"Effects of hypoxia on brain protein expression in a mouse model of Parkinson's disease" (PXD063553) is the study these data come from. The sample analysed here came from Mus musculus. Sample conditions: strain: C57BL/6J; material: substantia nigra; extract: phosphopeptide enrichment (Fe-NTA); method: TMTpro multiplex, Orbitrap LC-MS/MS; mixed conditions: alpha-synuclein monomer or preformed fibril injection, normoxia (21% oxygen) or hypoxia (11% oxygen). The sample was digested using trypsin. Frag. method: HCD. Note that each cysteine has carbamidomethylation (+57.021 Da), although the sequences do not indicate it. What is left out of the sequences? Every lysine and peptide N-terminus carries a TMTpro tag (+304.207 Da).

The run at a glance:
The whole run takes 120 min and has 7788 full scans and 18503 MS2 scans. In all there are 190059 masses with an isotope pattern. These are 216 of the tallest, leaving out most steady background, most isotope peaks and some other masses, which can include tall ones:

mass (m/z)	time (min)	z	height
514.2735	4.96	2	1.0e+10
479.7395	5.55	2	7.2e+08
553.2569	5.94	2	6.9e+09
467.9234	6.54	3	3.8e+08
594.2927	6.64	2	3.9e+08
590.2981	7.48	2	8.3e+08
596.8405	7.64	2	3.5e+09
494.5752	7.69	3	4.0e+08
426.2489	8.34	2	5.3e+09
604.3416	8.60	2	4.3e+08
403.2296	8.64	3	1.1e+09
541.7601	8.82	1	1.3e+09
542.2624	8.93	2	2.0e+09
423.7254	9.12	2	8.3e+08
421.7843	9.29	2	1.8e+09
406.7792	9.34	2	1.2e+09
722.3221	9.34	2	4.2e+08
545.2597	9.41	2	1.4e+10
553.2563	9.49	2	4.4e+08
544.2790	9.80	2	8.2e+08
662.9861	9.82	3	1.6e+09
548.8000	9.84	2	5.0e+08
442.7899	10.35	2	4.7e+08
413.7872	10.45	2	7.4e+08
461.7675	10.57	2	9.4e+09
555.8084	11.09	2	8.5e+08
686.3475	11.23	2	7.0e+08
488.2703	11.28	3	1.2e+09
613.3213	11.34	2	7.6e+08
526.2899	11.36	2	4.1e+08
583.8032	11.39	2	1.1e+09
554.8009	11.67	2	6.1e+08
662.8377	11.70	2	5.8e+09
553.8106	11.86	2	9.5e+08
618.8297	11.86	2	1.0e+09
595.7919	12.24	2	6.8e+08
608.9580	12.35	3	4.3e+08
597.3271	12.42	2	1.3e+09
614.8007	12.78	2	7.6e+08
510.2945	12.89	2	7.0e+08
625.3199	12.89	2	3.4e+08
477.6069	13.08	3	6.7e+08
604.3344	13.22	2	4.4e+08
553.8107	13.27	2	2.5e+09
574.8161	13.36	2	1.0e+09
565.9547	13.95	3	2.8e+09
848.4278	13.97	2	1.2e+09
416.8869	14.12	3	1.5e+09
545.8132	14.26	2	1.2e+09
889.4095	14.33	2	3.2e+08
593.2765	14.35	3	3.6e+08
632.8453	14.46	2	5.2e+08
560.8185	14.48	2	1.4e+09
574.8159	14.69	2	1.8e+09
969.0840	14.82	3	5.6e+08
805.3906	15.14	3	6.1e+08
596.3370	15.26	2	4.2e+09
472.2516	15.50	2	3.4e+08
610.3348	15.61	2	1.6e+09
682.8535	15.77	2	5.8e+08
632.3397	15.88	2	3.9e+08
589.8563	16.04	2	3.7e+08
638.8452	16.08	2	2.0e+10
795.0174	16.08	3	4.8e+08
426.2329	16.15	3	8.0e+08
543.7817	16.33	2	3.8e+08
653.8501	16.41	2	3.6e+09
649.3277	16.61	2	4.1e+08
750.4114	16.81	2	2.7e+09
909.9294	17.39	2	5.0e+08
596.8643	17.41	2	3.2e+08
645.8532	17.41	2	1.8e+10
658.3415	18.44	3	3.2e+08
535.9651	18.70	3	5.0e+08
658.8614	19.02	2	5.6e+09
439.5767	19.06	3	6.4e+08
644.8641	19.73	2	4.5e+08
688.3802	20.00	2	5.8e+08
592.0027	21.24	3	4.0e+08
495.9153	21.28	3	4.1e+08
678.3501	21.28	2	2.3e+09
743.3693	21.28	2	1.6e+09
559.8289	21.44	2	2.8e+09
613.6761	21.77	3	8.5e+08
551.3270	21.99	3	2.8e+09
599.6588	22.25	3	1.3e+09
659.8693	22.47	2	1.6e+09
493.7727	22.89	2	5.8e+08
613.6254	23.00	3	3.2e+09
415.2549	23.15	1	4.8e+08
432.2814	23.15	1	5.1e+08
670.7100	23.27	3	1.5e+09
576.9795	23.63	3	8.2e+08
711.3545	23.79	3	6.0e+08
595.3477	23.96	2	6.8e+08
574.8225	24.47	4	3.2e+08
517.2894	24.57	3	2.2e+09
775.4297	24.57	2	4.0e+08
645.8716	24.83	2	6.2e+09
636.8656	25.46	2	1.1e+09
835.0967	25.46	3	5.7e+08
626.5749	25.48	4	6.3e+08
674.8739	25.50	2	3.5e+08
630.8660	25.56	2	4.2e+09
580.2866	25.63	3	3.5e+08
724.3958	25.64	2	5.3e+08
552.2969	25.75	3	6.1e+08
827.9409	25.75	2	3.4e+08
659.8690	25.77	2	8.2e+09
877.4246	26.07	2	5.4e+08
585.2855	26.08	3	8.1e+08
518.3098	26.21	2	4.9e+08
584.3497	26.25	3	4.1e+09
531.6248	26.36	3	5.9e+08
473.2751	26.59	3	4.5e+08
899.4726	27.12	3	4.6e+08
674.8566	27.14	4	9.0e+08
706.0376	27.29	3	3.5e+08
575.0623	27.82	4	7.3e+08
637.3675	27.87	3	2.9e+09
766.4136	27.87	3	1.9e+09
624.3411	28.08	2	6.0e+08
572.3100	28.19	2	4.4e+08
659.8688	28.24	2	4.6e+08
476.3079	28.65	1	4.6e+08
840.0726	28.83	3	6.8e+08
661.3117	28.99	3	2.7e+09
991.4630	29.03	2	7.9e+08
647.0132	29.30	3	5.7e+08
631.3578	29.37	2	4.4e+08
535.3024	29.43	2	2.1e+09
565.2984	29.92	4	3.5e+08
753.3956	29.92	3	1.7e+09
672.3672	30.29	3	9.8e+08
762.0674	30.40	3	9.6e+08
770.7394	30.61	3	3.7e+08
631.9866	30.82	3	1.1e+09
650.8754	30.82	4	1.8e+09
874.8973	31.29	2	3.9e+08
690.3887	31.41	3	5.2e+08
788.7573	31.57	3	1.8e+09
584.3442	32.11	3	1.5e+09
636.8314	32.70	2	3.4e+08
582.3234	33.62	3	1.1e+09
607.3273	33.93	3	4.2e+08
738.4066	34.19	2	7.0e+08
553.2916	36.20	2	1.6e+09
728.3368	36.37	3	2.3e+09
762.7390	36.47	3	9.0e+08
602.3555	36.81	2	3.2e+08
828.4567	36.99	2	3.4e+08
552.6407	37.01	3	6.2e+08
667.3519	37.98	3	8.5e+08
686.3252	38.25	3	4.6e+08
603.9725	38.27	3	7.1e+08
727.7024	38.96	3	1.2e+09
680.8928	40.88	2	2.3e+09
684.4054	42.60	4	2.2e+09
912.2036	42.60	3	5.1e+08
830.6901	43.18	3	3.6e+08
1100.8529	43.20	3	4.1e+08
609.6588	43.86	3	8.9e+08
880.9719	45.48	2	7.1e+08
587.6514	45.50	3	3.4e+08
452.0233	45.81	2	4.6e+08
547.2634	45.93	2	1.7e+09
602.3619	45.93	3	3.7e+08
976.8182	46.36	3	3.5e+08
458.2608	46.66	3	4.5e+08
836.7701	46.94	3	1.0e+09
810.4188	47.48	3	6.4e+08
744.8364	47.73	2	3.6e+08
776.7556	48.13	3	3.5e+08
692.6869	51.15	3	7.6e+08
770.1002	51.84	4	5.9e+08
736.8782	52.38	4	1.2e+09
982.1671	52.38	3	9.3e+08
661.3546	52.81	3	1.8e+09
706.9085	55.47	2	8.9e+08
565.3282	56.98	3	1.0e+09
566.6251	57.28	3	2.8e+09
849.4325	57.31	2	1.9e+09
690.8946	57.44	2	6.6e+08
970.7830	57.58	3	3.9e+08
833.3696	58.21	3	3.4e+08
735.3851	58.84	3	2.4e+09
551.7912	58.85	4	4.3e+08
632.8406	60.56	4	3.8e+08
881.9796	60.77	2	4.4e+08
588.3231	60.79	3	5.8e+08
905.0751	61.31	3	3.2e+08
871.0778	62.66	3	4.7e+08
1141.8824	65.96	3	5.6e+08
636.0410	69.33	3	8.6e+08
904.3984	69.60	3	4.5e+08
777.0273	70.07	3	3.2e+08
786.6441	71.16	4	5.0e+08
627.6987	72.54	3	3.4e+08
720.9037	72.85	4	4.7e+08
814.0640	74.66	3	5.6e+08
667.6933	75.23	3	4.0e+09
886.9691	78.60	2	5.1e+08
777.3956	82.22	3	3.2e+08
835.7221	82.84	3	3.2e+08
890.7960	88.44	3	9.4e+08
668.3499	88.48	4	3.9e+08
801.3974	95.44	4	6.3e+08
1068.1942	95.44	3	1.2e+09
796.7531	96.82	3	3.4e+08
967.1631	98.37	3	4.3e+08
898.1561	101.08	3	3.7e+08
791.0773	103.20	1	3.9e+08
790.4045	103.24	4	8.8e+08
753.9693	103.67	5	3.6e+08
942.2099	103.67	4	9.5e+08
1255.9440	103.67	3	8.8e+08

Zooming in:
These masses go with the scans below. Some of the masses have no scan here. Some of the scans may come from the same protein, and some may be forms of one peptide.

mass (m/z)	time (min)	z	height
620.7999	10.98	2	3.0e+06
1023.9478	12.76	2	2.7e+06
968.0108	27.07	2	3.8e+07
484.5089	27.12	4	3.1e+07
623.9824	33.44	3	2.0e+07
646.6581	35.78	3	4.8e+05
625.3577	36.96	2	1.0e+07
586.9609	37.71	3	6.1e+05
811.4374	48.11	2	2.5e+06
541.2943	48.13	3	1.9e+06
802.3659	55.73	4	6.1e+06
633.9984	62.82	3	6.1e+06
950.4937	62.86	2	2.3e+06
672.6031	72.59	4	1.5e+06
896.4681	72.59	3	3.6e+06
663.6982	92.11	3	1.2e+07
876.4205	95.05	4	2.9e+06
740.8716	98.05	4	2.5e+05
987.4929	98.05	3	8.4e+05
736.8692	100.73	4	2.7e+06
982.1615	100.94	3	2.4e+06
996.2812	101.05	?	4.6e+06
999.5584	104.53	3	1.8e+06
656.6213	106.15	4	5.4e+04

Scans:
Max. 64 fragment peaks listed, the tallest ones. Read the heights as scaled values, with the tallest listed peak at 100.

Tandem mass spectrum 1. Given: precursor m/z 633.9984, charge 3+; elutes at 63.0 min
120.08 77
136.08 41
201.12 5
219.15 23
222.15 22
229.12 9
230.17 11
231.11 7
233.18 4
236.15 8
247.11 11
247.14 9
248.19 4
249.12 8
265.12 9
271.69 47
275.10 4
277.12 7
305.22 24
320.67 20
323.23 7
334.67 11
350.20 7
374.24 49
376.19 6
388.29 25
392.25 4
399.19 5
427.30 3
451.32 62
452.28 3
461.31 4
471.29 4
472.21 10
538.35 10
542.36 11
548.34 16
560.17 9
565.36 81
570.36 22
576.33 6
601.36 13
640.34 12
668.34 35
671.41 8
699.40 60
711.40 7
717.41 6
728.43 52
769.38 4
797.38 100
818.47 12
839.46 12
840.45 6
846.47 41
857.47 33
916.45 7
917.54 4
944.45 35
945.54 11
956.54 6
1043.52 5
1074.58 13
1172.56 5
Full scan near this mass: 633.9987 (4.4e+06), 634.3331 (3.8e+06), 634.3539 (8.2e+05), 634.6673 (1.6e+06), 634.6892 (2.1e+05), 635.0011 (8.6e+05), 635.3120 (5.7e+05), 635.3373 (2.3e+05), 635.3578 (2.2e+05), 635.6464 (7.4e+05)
Proposed sequence: S[Phospho]PVEFVEYNK
Chance of being right: 99%
Annotation: F immonium at 120.08, Y immonium at 136.08, VE-28 internal at 201.12, FV-28 internal at 219.15, VE internal at 229.12, FV internal at 247.14, EF-28 internal at 249.12, EF internal at 277.12, intact tag at 305.22, VEF internal at 376.19, y1 at 451.32, b2-98 at 471.29, b1 at 472.21, y2-17 at 548.34, y2 at 565.36, b3-98 at 570.36, a3 at 640.34, b3 at 668.34, b4-98 at 699.40, y3-17 at 711.40, y3 at 728.43, a4 at 769.38, b4 at 797.38, y4-18 at 839.46, y4-17 at 840.45, b5-98 at 846.47, y4 at 857.47, a5 at 916.45, b5 at 944.45, b6-98 at 945.54, y5 at 956.54, b6 at 1043.52, b7-98 at 1074.58, b7 at 1172.56

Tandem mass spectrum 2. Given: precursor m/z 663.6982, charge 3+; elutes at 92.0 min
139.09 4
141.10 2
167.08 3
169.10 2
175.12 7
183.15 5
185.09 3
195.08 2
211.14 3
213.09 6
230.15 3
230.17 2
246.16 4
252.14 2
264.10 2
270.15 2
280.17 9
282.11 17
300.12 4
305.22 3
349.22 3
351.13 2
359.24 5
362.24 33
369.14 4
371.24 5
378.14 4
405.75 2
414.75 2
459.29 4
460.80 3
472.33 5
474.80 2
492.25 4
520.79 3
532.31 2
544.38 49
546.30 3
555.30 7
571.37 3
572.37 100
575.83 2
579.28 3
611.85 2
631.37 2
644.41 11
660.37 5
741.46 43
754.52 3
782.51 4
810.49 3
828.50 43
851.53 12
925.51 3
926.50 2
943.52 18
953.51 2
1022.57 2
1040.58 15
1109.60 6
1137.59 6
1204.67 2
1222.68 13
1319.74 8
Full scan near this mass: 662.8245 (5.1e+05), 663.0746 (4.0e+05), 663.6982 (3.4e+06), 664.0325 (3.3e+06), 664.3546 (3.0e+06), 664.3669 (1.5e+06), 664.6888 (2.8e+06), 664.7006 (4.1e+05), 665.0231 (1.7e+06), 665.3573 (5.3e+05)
Proposed sequence: GPLPLS[Phospho]PDSPATLLAR
Chance of being right: 99%
Annotation: PA-28 internal at 141.10, SP-18 internal at 167.08, PA internal at 169.10, y1 at 175.12, PL-28 internal at 183.15, SP internal at 185.09, PL internal at 211.14, PD internal at 213.09, y2 at 246.16, PAT-18 internal at 252.14, PAT internal at 270.15, PDS-18 internal at 282.11, PDS internal at 300.12, intact tag at 305.22, y3 at 359.24, b1 at 362.24, y7^2 at 371.24, PLS[Phospho] internal at 378.14, y8-18^2 at 405.75, y8^2 at 414.75, b2 at 459.29, y4 at 472.33, y10^2 at 520.79, a3 at 544.38, y11-98^2 at 555.30, b3 at 572.37, y12-98^2 at 611.85, y6 at 644.41, y13-98^2 at 660.37, y7 at 741.46, a5 at 754.52, b5 at 782.51, y8-18 at 810.49, y8 at 828.50, b6-98 at 851.53, y9-18 at 925.51, y9-17 at 926.50, y9 at 943.52, y10-18 at 1022.57, y10 at 1040.58, y11-98 at 1109.60, y12-98 at 1222.68, y13-98 at 1319.74

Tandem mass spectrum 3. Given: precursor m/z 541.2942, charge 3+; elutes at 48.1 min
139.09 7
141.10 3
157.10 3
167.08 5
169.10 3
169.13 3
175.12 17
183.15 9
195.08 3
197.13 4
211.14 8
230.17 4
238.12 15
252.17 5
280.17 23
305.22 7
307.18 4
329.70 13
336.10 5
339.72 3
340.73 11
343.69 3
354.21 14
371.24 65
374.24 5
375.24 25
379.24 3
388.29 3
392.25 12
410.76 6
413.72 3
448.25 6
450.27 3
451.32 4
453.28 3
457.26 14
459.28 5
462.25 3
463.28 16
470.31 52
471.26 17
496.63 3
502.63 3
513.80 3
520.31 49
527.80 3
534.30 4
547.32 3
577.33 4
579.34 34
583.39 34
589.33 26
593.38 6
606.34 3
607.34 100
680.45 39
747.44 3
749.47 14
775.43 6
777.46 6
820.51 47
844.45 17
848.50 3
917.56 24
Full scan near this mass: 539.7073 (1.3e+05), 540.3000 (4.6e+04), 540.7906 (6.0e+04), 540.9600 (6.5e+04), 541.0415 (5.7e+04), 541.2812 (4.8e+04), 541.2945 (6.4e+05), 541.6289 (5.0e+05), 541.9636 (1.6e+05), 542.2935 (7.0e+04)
Proposed sequence: SAGSPAS[Phospho]PLVPVR
Chance of being right: 99%
Annotation: PA-28 internal at 141.10, PA internal at 169.10, VP-28 internal at 169.13, y1 at 175.12, PL-28 internal at 183.15, VP internal at 197.13, PL internal at 211.14, intact tag at 305.22, PAS[Phospho] internal at 336.10, y6^2 at 340.73, y3-17 at 354.21, y3 at 371.24, y7-98^2 at 375.24, b1 at 392.25, y8-98^2 at 410.76, y4-17 at 453.28, y9-98^2 at 459.28, b2 at 463.28, y4 at 470.31, b3 at 520.31, a4 at 579.34, y5 at 583.39, b4-18 at 589.33, b4 at 607.34, y6 at 680.45, a6 at 747.44, y7-98 at 749.47, b6 at 775.43, y8-98 at 820.51, b7-98 at 844.45, y9-98 at 917.56

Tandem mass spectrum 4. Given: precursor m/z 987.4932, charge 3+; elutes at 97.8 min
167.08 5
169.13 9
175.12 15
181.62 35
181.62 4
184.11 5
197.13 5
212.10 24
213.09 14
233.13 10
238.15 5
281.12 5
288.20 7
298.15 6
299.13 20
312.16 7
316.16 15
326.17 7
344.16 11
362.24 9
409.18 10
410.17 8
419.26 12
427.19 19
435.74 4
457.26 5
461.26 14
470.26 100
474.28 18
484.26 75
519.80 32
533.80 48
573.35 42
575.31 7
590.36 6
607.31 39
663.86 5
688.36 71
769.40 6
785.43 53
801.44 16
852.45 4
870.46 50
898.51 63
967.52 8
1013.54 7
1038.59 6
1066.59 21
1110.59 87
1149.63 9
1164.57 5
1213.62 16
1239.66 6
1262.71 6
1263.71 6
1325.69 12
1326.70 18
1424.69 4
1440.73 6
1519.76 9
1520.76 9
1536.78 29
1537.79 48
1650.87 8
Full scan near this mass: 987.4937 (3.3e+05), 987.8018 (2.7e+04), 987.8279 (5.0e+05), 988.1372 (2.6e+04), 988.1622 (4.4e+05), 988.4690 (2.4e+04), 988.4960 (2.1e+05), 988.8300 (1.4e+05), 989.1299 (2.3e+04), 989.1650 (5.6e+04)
Proposed sequence: GGPGDIS[Phospho]PVM[Oxidation]LPNSQPDLPDVWLR
Chance of being right: 99%
Annotation: PV-28 internal at 169.13, y1 at 175.12, PN-28 internal at 184.11, PV internal at 197.13, PN internal at 212.10, PD internal at 213.09, PNS-18 internal at 281.12, y2 at 288.20, PNS internal at 299.13, PDV internal at 312.16, PDL internal at 326.17, PVM[Oxidation] internal at 344.16, b1 at 362.24, b2 at 419.26, PNSQ internal at 427.19, y3-17 at 457.26, y3 at 474.28, y4 at 573.35, b5 at 688.36, y6 at 785.43, b6 at 801.44, b7-98 at 870.46, y7 at 898.51, b8-98 at 967.52, y8 at 1013.54, b9-98 at 1066.59, y9 at 1110.59, b9 at 1164.57, b10-98 at 1213.62, y11 at 1325.69, b11-98 at 1326.70, b11 at 1424.69, y13-17 at 1519.76, y13-17 13C at 1520.76, y13 at 1536.78, y13 13C at 1537.79

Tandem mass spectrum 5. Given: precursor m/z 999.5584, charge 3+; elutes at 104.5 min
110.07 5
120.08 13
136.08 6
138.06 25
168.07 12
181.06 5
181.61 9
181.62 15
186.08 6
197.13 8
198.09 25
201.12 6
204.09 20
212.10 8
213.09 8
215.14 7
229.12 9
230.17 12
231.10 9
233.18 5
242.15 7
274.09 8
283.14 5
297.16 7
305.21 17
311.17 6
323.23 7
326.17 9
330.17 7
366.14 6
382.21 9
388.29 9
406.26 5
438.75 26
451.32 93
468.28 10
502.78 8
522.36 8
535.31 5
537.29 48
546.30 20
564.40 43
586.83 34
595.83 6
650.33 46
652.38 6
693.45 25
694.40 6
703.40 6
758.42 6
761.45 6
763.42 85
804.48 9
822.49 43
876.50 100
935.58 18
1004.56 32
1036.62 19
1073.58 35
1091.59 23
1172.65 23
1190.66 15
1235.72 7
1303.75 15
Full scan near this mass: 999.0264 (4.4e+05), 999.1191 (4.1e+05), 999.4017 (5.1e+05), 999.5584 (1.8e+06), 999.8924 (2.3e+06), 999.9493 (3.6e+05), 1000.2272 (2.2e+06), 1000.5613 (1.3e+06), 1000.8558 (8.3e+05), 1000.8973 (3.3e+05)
Proposed sequence: TEDLIQSVLTEVEAQTIEELK
Chance of being right: 99%
Annotation: LT-18 internal at 197.13, DL-28 internal at 201.12, TE-18 internal at 213.09, LT internal at 215.14, DL internal at 229.12, TE internal at 231.10, IQ internal at 242.15, intact tag at 305.21, TEV internal at 330.17, b1 at 406.26, y1 at 451.32, b2 at 535.31, y2 at 564.40, b3 at 650.33, y3 at 693.45, b4 at 763.42, y4-18 at 804.48, y4 at 822.49, b5 at 876.50, y5 at 935.58, b6 at 1004.56, y6 at 1036.62, b7-18 at 1073.58, b7 at 1091.59, b8-18 at 1172.65, b8 at 1190.66, y8 at 1235.72, b9 at 1303.75

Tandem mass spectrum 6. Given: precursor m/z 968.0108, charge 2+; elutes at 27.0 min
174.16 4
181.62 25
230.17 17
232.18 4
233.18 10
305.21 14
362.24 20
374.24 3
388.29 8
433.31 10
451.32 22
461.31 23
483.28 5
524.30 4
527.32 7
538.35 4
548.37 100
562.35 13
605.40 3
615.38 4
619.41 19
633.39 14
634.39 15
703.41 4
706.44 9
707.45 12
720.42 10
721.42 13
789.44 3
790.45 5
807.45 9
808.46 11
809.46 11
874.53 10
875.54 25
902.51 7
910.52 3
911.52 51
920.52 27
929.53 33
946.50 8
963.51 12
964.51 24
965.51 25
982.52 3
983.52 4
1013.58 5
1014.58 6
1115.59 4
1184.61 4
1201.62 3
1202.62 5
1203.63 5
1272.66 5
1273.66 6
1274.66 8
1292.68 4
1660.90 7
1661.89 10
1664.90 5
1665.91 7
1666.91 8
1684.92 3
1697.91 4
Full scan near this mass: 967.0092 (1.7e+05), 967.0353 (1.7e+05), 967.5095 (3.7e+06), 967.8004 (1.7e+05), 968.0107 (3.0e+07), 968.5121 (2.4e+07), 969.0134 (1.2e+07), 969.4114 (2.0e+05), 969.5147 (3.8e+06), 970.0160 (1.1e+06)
Proposed sequence: GVTASSSS[Phospho]PASAPK
Chance of being right: 80%
Alternative assignments: GVTASSS[Phospho]SPASAPK, probability 15%
Same sequence; the site is what is uncertain.
Annotation (first sequence): intact tag at 305.21, b1 at 362.24, a2 at 433.31, y1 at 451.32, b2 at 461.31, y2 at 548.37, b3 at 562.35, a4 at 605.40, b4-18 at 615.38, y3 at 619.41, b4 at 633.39, y4 at 706.44, b5 at 720.42, b6-18 at 789.44, b6 at 807.45, y6 at 874.53, b8-98 at 963.51

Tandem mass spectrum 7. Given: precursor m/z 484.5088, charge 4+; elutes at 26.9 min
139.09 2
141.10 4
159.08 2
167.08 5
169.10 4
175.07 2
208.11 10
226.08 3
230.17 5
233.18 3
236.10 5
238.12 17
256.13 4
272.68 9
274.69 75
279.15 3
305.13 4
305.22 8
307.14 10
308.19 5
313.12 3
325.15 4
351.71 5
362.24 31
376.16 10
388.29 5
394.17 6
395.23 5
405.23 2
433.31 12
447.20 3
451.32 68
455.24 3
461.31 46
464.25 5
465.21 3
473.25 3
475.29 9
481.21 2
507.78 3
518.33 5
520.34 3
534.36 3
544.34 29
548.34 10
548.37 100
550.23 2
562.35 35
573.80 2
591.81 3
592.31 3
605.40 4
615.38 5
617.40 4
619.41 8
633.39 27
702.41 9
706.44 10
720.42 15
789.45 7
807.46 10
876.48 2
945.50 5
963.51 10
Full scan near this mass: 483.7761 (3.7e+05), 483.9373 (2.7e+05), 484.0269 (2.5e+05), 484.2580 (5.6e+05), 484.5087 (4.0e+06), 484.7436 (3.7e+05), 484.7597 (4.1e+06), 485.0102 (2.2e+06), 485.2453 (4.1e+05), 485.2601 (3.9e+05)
Proposed sequence: GVTASSSS[Phospho]PASAPK
Chance of being right: 70%
Alternative assignments: GVTASSS[Phospho]SPASAPK, probability 15%; GVTASS[Phospho]SSPASAPK, probability 5%
Same sequence; the site is what is uncertain.
Annotation (first sequence): PA-28 internal at 141.10, AS internal at 159.08, PA internal at 169.10, SS internal at 175.07, PAS-18 internal at 238.12, PAS internal at 256.13, y2^2 at 274.69, intact tag at 305.22, b1 at 362.24, a2 at 433.31, y1 at 451.32, b2 at 461.31, a3 at 534.36, b3-18 at 544.34, y2 at 548.37, b3 at 562.35, a4 at 605.40, b4-18 at 615.38, y3 at 619.41, b4 at 633.39, b5-18 at 702.41, y4 at 706.44, b5 at 720.42, b6-18 at 789.45, b6 at 807.46, b7-18 at 876.48, b8-98 at 963.51

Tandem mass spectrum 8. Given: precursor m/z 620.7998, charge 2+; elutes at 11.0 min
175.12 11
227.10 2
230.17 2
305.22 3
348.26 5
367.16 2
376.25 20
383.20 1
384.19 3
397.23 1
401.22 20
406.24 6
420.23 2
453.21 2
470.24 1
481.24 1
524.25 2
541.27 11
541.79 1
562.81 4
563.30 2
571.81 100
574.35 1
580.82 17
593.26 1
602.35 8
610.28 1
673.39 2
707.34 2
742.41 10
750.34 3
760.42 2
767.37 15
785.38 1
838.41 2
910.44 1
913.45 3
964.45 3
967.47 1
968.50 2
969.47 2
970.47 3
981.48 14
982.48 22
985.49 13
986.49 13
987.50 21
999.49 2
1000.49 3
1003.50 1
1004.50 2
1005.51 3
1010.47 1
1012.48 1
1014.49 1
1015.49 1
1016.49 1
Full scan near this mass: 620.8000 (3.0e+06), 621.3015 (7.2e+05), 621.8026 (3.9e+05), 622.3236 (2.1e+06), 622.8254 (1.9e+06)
Proposed sequence: APEAS[Phospho]PER
Chance of being right: 99%
Annotation: y1 at 175.12, PE internal at 227.10, intact tag at 305.22, a1 at 348.26, b1 at 376.25, y3-18 at 383.20, y3-17 at 384.19, y3 at 401.22, y4-98 at 470.24, y5-98 at 541.27, parent-98^2 at 571.81, a3 at 574.35, b3 at 602.35, b4 at 673.39, b5-98 at 742.41, y7-98 at 767.37, b7-98 at 968.50

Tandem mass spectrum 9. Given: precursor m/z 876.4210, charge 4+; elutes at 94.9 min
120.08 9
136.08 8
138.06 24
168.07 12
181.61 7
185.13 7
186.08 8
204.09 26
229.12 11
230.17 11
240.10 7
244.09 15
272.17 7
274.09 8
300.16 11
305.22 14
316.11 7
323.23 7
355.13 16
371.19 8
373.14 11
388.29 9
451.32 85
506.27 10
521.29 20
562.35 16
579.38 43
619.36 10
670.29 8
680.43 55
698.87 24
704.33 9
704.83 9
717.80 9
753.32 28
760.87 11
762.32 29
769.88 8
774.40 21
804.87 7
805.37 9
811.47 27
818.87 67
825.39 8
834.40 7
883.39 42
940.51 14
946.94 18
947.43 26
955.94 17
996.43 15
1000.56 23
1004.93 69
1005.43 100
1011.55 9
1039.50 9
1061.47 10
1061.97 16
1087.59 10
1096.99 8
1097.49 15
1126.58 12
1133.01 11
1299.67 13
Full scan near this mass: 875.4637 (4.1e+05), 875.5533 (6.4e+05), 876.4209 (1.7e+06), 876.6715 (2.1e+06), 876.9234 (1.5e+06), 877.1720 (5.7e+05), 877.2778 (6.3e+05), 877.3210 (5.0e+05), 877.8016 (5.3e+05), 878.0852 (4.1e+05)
Proposed sequence: SEPSS[Phospho]PDHGSSAIEQDLAALDAEMTQK
Chance of being right: 65%
Alternative assignments: SEPS[Phospho]SPDHGSSAIEQDLAALDAEMTQK, probability 30%
Same sequence; the site is what is uncertain.
Annotation (first sequence): AI internal at 185.13, DL internal at 229.12, QD internal at 244.09, DLA internal at 300.16, intact tag at 305.22, DAE internal at 316.11, EQD-18 internal at 355.13, IEQ internal at 371.19, EQD internal at 373.14, y1 at 451.32, y6^2 at 506.27, b2 at 521.29, y2-17 at 562.35, y2 at 579.38, y3 at 680.43, b11-18^2 at 717.80, b12-18^2 at 753.32, b12^2 at 762.32, b13-98^2 at 769.88, b5-98 at 774.40, y4 at 811.47, b13^2 at 818.87, b14-98^2 at 834.40, b14^2 at 883.39, y5 at 940.51, b16-98^2 at 955.94, b16-17^2 at 996.43, b16^2 at 1004.93, b16^2 13C at 1005.43, y6 at 1011.55, b17^2 at 1061.47, b17^2 13C at 1061.97, b18^2 at 1096.99, b18^2 13C at 1097.49, y7 at 1126.58

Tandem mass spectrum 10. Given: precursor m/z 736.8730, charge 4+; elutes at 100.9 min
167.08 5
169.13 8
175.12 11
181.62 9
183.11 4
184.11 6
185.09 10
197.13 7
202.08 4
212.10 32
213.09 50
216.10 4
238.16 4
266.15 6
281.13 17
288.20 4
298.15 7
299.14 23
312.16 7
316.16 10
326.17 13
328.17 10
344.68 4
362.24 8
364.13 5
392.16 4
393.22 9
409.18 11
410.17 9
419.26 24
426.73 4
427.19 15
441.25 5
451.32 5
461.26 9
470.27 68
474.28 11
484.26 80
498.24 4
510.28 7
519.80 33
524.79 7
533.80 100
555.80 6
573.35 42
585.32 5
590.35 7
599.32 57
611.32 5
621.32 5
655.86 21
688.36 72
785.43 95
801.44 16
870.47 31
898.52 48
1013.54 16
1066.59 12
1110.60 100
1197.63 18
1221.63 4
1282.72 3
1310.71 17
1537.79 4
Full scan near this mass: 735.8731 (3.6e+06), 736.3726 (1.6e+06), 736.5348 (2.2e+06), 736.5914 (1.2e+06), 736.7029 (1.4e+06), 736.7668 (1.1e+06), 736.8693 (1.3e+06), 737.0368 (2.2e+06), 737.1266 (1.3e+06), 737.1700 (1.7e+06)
Relative to scan 4, this peptide measures about 15.99 Da lighter. Recurring here: that scan's y1, y2, y3, y4, y6, y7, y8 and y9.
Proposed sequence: GGPGDIS[Phospho]PVMLPNSQPDLPDVWLR
Chance of being right: 99%
Annotation: PV-28 internal at 169.13, y1 at 175.12, PN-28 internal at 184.11, PD-28 internal at 185.09, PV internal at 197.13, NS internal at 202.08, PN internal at 212.10, PD internal at 213.09, SQ internal at 216.10, PNS-18 internal at 281.13, y2 at 288.20, PNS internal at 299.14, PDV internal at 312.16, PDL internal at 326.17, PVM internal at 328.17, b1 at 362.24, S[Phospho]PV internal at 364.13, y6^2 at 393.22, b2 at 419.26, PNSQ internal at 427.19, PVML internal at 441.25, y3 at 474.28, PDVW internal at 498.24, y9^2 at 555.80, y4 at 573.35, y10-17^2 at 611.32, b5 at 688.36, y6 at 785.43, b6 at 801.44, b7-98 at 870.47, y7 at 898.52, y8 at 1013.54, b9-98 at 1066.59, y9 at 1110.60, b10-98 at 1197.63, y10-17 at 1221.63, b11-98 at 1310.71

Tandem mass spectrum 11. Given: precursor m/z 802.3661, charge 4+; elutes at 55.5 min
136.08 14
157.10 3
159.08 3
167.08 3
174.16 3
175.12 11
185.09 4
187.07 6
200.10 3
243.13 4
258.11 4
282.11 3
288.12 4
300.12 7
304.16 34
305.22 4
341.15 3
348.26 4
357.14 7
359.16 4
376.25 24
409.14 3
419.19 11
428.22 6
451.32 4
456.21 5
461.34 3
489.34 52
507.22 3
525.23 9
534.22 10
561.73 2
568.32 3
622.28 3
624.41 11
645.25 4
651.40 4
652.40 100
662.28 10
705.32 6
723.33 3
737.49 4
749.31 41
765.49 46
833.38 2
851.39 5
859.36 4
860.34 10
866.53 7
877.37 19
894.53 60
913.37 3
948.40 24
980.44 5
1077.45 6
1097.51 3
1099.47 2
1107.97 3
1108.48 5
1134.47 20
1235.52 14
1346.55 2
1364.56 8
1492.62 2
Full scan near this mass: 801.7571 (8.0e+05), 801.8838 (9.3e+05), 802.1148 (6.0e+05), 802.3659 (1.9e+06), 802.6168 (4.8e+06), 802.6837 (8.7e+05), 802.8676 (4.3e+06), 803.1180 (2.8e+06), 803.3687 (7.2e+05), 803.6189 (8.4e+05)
Proposed sequence: ALYLEPSDGVS[Phospho]PTQETGEAQSQDDER
Chance of being right: 75%
Alternative assignments: ALYLEPS[Phospho]DGVSPTQETGEAQSQDDER, probability 20%
Same sequence; the site is what is uncertain.
Annotation (first sequence): Y immonium at 136.08, GV internal at 157.10, TG internal at 159.08, PS-18 internal at 167.08, y1 at 175.12, PS internal at 185.09, GE internal at 187.07, AQ internal at 200.10, LE internal at 243.13, QE internal at 258.11, PSD-18 internal at 282.11, ETG internal at 288.12, PSD internal at 300.12, y2 at 304.16, intact tag at 305.22, TQE-18 internal at 341.15, a1 at 348.26, PSDG internal at 357.14, TQE internal at 359.16, b1 at 376.25, y3 at 419.19, PTQE internal at 456.21, a2 at 461.34, b2 at 489.34, y4 at 534.22, a3 at 624.41, y5-17 at 645.25, b3 at 652.40, y5 at 662.28, a4 at 737.49, y6 at 749.31, b4 at 765.49, y7-18 at 859.36, y7-17 at 860.34, a5 at 866.53, y7 at 877.37, b5 at 894.53, y8 at 948.40, y9 at 1077.45, y21-98^2 at 1107.97, y21-98^2 13C at 1108.48, y10 at 1134.47, y11 at 1235.52, y12-18 at 1346.55, y12 at 1364.56, y13 at 1492.62

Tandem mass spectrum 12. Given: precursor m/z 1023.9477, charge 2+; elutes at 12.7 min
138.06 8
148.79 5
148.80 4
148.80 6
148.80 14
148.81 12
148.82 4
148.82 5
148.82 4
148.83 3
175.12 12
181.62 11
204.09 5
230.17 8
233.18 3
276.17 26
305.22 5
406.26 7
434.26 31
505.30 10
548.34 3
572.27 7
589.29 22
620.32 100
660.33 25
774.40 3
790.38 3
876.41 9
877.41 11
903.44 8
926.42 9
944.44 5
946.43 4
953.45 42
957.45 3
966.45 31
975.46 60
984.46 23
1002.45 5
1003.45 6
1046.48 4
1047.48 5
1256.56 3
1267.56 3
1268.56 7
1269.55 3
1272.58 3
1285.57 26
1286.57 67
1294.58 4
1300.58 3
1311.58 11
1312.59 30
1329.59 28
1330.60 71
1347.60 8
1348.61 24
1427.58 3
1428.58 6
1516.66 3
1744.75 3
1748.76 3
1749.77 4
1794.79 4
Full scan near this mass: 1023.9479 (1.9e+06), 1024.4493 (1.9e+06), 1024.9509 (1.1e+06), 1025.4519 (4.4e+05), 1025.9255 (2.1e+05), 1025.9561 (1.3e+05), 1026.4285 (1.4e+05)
Proposed sequence: EADPGETS[Phospho]SEAPSETR
Chance of being right: 60%
Alternative assignments: EADPGET[Phospho]SSEAPSETR, probability 35%
Same sequence; the site is what is uncertain.
Annotation (first sequence): y1 at 175.12, y2 at 276.17, intact tag at 305.22, a1 at 406.26, b1 at 434.26, b2 at 505.30, y5-17 at 572.27, y5 at 589.29, b3 at 620.32, y6 at 660.33, b5 at 774.40, y8 at 876.41, b6 at 903.44, y10-98 at 1046.48, y10-98 13C at 1047.48, y13-98 at 1329.59, y13 at 1427.58

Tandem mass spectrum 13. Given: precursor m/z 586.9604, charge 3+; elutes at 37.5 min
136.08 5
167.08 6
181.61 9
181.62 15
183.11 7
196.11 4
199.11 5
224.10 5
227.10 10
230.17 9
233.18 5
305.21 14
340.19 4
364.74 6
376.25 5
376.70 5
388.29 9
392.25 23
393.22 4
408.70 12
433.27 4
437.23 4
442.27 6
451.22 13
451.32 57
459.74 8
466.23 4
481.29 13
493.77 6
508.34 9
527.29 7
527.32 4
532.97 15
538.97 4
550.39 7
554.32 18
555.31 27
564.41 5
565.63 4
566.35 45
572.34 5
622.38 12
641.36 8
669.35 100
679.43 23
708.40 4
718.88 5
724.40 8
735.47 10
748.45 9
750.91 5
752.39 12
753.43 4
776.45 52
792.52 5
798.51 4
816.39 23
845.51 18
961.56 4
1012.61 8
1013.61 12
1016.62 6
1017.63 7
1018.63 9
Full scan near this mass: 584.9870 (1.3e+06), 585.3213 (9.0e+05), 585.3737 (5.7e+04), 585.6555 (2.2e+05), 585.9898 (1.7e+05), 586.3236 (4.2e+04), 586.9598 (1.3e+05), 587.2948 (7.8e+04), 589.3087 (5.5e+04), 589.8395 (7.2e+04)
Proposed sequence: SYNM[Oxidation]PS[Phospho]LDK
Chance of being right: 99%
Annotation: Y immonium at 136.08, intact tag at 305.21, b1 at 392.25, y1 at 451.32, a2 at 527.32, b2 at 555.31, parent-64^3 at 565.63, y2 at 566.35, a3 at 641.36, b3 at 669.35, y3 at 679.43, y4-98 at 748.45, b4-64 at 752.39, b4 at 816.39, y5-98 at 845.51

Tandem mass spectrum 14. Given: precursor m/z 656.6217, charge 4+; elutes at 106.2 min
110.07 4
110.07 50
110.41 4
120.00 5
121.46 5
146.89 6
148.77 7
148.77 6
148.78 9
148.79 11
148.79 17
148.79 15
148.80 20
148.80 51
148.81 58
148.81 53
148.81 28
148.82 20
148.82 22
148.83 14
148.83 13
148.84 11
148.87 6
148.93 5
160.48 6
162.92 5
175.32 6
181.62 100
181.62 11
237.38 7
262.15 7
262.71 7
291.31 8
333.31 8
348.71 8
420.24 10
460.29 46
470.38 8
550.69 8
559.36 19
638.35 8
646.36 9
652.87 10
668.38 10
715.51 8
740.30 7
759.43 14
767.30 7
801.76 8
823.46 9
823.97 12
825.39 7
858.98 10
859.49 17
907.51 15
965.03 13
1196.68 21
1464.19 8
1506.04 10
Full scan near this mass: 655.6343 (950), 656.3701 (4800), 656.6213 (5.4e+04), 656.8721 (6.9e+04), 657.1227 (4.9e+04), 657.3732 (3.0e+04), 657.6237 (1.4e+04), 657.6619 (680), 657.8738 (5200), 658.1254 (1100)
Proposed sequence: unknown

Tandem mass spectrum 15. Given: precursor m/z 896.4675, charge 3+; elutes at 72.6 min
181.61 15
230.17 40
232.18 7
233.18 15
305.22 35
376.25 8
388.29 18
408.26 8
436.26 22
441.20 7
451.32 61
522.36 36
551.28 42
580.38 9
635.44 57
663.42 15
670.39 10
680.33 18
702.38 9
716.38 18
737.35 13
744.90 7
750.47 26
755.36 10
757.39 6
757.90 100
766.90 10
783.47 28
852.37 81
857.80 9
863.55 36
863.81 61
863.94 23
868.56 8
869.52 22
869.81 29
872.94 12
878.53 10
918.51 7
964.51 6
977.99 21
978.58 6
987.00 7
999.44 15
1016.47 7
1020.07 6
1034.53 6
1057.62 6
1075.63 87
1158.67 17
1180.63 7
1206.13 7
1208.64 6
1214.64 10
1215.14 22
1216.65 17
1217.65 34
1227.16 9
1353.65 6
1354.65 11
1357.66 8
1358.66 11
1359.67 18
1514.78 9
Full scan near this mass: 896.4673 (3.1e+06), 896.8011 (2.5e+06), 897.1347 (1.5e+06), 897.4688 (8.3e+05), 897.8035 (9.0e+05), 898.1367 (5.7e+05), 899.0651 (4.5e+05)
Proposed sequence: MDEGN[Deamidated]FKT[Phospho]PDIDLAK
Chance of being right: 90%
Annotation: intact tag at 305.22, a1 at 408.26, b1 at 436.26, PDID internal at 441.20, y1 at 451.32, y2 at 522.36, b2 at 551.28, FK internal at 580.38, y3 at 635.44, b3 at 680.33, b7^2 at 716.38, b4 at 737.35, y4 at 750.47, b8-98^2 at 757.90, b5 at 852.37, y5 at 863.55, parent-98^3 at 863.81, b10-98^2 at 863.94, y10-98^2 at 869.52, y10^2 at 918.51, b12-98^2 at 977.99, y6 at 978.58, b6 at 999.44, y13-98^2 at 1020.07, b13-98^2 at 1034.53, y7-18 at 1057.62, y7 at 1075.63, y8-98 at 1158.67, b8-98 at 1514.78

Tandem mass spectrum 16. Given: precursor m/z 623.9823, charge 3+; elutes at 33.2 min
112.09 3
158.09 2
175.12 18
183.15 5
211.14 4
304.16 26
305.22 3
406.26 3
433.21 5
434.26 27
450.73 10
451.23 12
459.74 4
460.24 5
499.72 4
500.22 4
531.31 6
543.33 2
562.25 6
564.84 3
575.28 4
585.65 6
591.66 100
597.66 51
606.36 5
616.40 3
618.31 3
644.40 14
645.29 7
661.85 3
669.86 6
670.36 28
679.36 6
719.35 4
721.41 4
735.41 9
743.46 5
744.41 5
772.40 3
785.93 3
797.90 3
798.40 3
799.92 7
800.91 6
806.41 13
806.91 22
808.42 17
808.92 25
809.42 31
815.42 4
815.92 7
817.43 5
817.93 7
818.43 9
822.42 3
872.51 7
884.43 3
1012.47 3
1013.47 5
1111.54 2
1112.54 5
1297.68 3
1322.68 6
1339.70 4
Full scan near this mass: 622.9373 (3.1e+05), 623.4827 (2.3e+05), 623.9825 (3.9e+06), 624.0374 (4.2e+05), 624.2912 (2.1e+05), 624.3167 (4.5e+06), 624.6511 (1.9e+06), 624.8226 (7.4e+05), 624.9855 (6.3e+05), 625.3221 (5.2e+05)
Proposed sequence: EPIVEVRT[Phospho]EEER
Chance of being right: 99%
Annotation: R-17 immonium at 112.09, y1-17 at 158.09, y1 at 175.12, y2 at 304.16, intact tag at 305.22, a1 at 406.26, y3 at 433.21, b1 at 434.26, y7-98^2 at 450.73, y7-98^2 13C at 451.23, y7^2 at 499.72, y7^2 13C at 500.22, b2 at 531.31, y4 at 562.25, a3 at 616.40, parent-17^3 at 618.31, b3 at 644.40, y5-98 at 645.29, y11-98^2 at 669.86, b4 at 743.46, b5 at 872.51

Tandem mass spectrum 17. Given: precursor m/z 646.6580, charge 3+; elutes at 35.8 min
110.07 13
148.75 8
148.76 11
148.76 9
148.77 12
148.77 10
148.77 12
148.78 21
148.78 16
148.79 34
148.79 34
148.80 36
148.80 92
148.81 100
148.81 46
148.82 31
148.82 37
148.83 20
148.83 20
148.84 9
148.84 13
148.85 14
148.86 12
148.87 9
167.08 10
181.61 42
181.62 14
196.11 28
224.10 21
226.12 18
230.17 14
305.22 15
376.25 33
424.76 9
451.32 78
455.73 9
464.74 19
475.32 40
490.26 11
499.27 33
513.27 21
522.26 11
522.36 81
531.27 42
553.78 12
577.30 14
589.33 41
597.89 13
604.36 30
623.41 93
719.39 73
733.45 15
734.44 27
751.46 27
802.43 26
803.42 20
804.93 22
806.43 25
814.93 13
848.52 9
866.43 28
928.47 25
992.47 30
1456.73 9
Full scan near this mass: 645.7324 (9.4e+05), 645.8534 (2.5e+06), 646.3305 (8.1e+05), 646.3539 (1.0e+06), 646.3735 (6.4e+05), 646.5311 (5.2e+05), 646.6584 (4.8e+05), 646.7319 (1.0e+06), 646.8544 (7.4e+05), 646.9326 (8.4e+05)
Proposed sequence: AVEDM[Oxidation]GS[Phospho]PQTAK
Chance of being right: 99%
Annotation: intact tag at 305.22, b1 at 376.25, y5^2 at 424.76, y1 at 451.32, b2 at 475.32, y2 at 522.36, b3 at 604.36, y3 at 623.41, b4 at 719.39, y4-18 at 733.45, y4-17 at 734.44, y4 at 751.46, b5-64 at 802.43, y5 at 848.52, b5 at 866.43, b7-98 at 992.47

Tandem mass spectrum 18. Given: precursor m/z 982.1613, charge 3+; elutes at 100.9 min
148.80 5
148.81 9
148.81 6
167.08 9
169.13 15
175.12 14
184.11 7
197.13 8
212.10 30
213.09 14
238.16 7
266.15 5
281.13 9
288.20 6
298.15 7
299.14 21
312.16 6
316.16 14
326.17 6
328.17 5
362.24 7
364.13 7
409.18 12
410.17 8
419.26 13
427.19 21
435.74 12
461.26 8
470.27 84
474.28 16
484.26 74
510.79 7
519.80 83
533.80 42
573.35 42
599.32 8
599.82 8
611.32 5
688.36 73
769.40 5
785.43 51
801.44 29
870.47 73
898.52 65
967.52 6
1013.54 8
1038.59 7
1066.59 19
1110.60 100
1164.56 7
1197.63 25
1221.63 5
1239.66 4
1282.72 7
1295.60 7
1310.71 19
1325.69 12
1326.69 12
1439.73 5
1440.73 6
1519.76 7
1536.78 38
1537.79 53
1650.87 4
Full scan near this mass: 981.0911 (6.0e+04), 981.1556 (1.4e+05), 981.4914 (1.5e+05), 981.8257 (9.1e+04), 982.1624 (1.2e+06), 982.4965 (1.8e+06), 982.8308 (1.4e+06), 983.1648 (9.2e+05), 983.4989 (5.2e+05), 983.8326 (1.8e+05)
Same neutral mass as scan 10, at another charge and at about the same time. The peaks in common include that scan's y1, y2, y3, y4, y6, y7, y8 and y9.
Proposed sequence: GGPGDIS[Phospho]PVMLPNSQPDLPDVWLR
Chance of being right: 99%
Annotation: PV-28 internal at 169.13, y1 at 175.12, PN-28 internal at 184.11, PV internal at 197.13, PN internal at 212.10, PD internal at 213.09, PNS-18 internal at 281.13, y2 at 288.20, PNS internal at 299.14, PDV internal at 312.16, PDL internal at 326.17, PVM internal at 328.17, b1 at 362.24, S[Phospho]PV internal at 364.13, b2 at 419.26, PNSQ internal at 427.19, y3 at 474.28, y4 at 573.35, y10-17^2 at 611.32, b5 at 688.36, y6 at 785.43, b6 at 801.44, b7-98 at 870.47, y7 at 898.52, b8-98 at 967.52, y8 at 1013.54, b9-98 at 1066.59, y9 at 1110.60, b9 at 1164.56, b10-98 at 1197.63, y10-17 at 1221.63, b10 at 1295.60, b11-98 at 1310.71, y11 at 1325.69, y11 13C at 1326.69, y12 at 1439.73, y12 13C at 1440.73, y13-17 at 1519.76, y13 at 1536.78, y13 13C at 1537.79

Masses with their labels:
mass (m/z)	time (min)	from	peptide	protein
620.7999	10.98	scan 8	APEAS[Phospho]PER	Disp2
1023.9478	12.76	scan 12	EADPGETS[Phospho]SEAPSETR (site uncertain)	Plcb1
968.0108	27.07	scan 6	GVTASSSS[Phospho]PASAPK (site uncertain)	Ncam1
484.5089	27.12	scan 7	GVTASSSS[Phospho]PASAPK (site uncertain)	Ncam1
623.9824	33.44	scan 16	EPIVEVRT[Phospho]EEER	Ncam1
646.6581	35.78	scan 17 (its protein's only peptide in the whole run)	AVEDM[Oxidation]GS[Phospho]PQTAK	Cluh (rests on one peptide)
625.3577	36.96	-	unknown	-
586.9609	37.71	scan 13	SYNM[Oxidation]PS[Phospho]LDK	Mia2
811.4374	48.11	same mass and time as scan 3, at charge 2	SAGSPAS[Phospho]PLVPVR	Hcn3
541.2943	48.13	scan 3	SAGSPAS[Phospho]PLVPVR	Hcn3
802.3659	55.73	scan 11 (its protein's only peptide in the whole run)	ALYLEPSDGVS[Phospho]PTQETGEAQSQDDER (site uncertain)	Sbf1 (rests on one peptide)
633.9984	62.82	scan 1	S[Phospho]PVEFVEYNK	Plcb1
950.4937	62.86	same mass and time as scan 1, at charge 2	S[Phospho]PVEFVEYNK	Plcb1
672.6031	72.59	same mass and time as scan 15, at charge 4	MDEGN[Deamidated]FKT[Phospho]PDIDLAK	Ncam1
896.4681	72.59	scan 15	MDEGN[Deamidated]FKT[Phospho]PDIDLAK	Ncam1
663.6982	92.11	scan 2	GPLPLS[Phospho]PDSPATLLAR	Hcn3
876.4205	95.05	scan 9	SEPSS[Phospho]PDHGSSAIEQDLAALDAEMTQK (site uncertain)	Plcb1
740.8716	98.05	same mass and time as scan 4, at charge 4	GGPGDIS[Phospho]PVM[Oxidation]LPNSQPDLPDVWLR	Disp2
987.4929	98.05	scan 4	GGPGDIS[Phospho]PVM[Oxidation]LPNSQPDLPDVWLR	Disp2
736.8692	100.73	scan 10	GGPGDIS[Phospho]PVMLPNSQPDLPDVWLR	Disp2
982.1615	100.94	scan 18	GGPGDIS[Phospho]PVMLPNSQPDLPDVWLR	Disp2
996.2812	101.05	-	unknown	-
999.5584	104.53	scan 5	TEDLIQSVLTEVEAQTIEELK	Plcb1
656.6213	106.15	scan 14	unknown	-

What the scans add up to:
- Scans 1, 5, 9 and 12: 4 peptides of 1-phosphatidylinositol 4,5-bisphosphate phosphodiesterase beta-1 (Plcb1, Q9Z1B3). These scans cover residues 582-591, 841-856, 894-914 and 978-1004 of its 1216 residues.
- Scans 2 and 3: 2 peptides of Potassium/sodium hyperpolarization-activated cyclic nucleotide-gated channel 3 (Hcn3, O88705). These scans cover residues 628-643 and 648-660 of its 779 residues.
- Scans 4, 8, 10 and 18: 2 peptides of Protein dispatched homolog 2 (Disp2, Q8CIP5). These scans cover residues 2-9 and 1311-1334 of its 1345 residues.
- Scans 6, 7, 15 and 16: 3 peptides of Neural cell adhesion molecule 1 (Ncam1, P13595). These scans cover residues 776-787, 880-893 and 1023-1037 of its 1115 residues.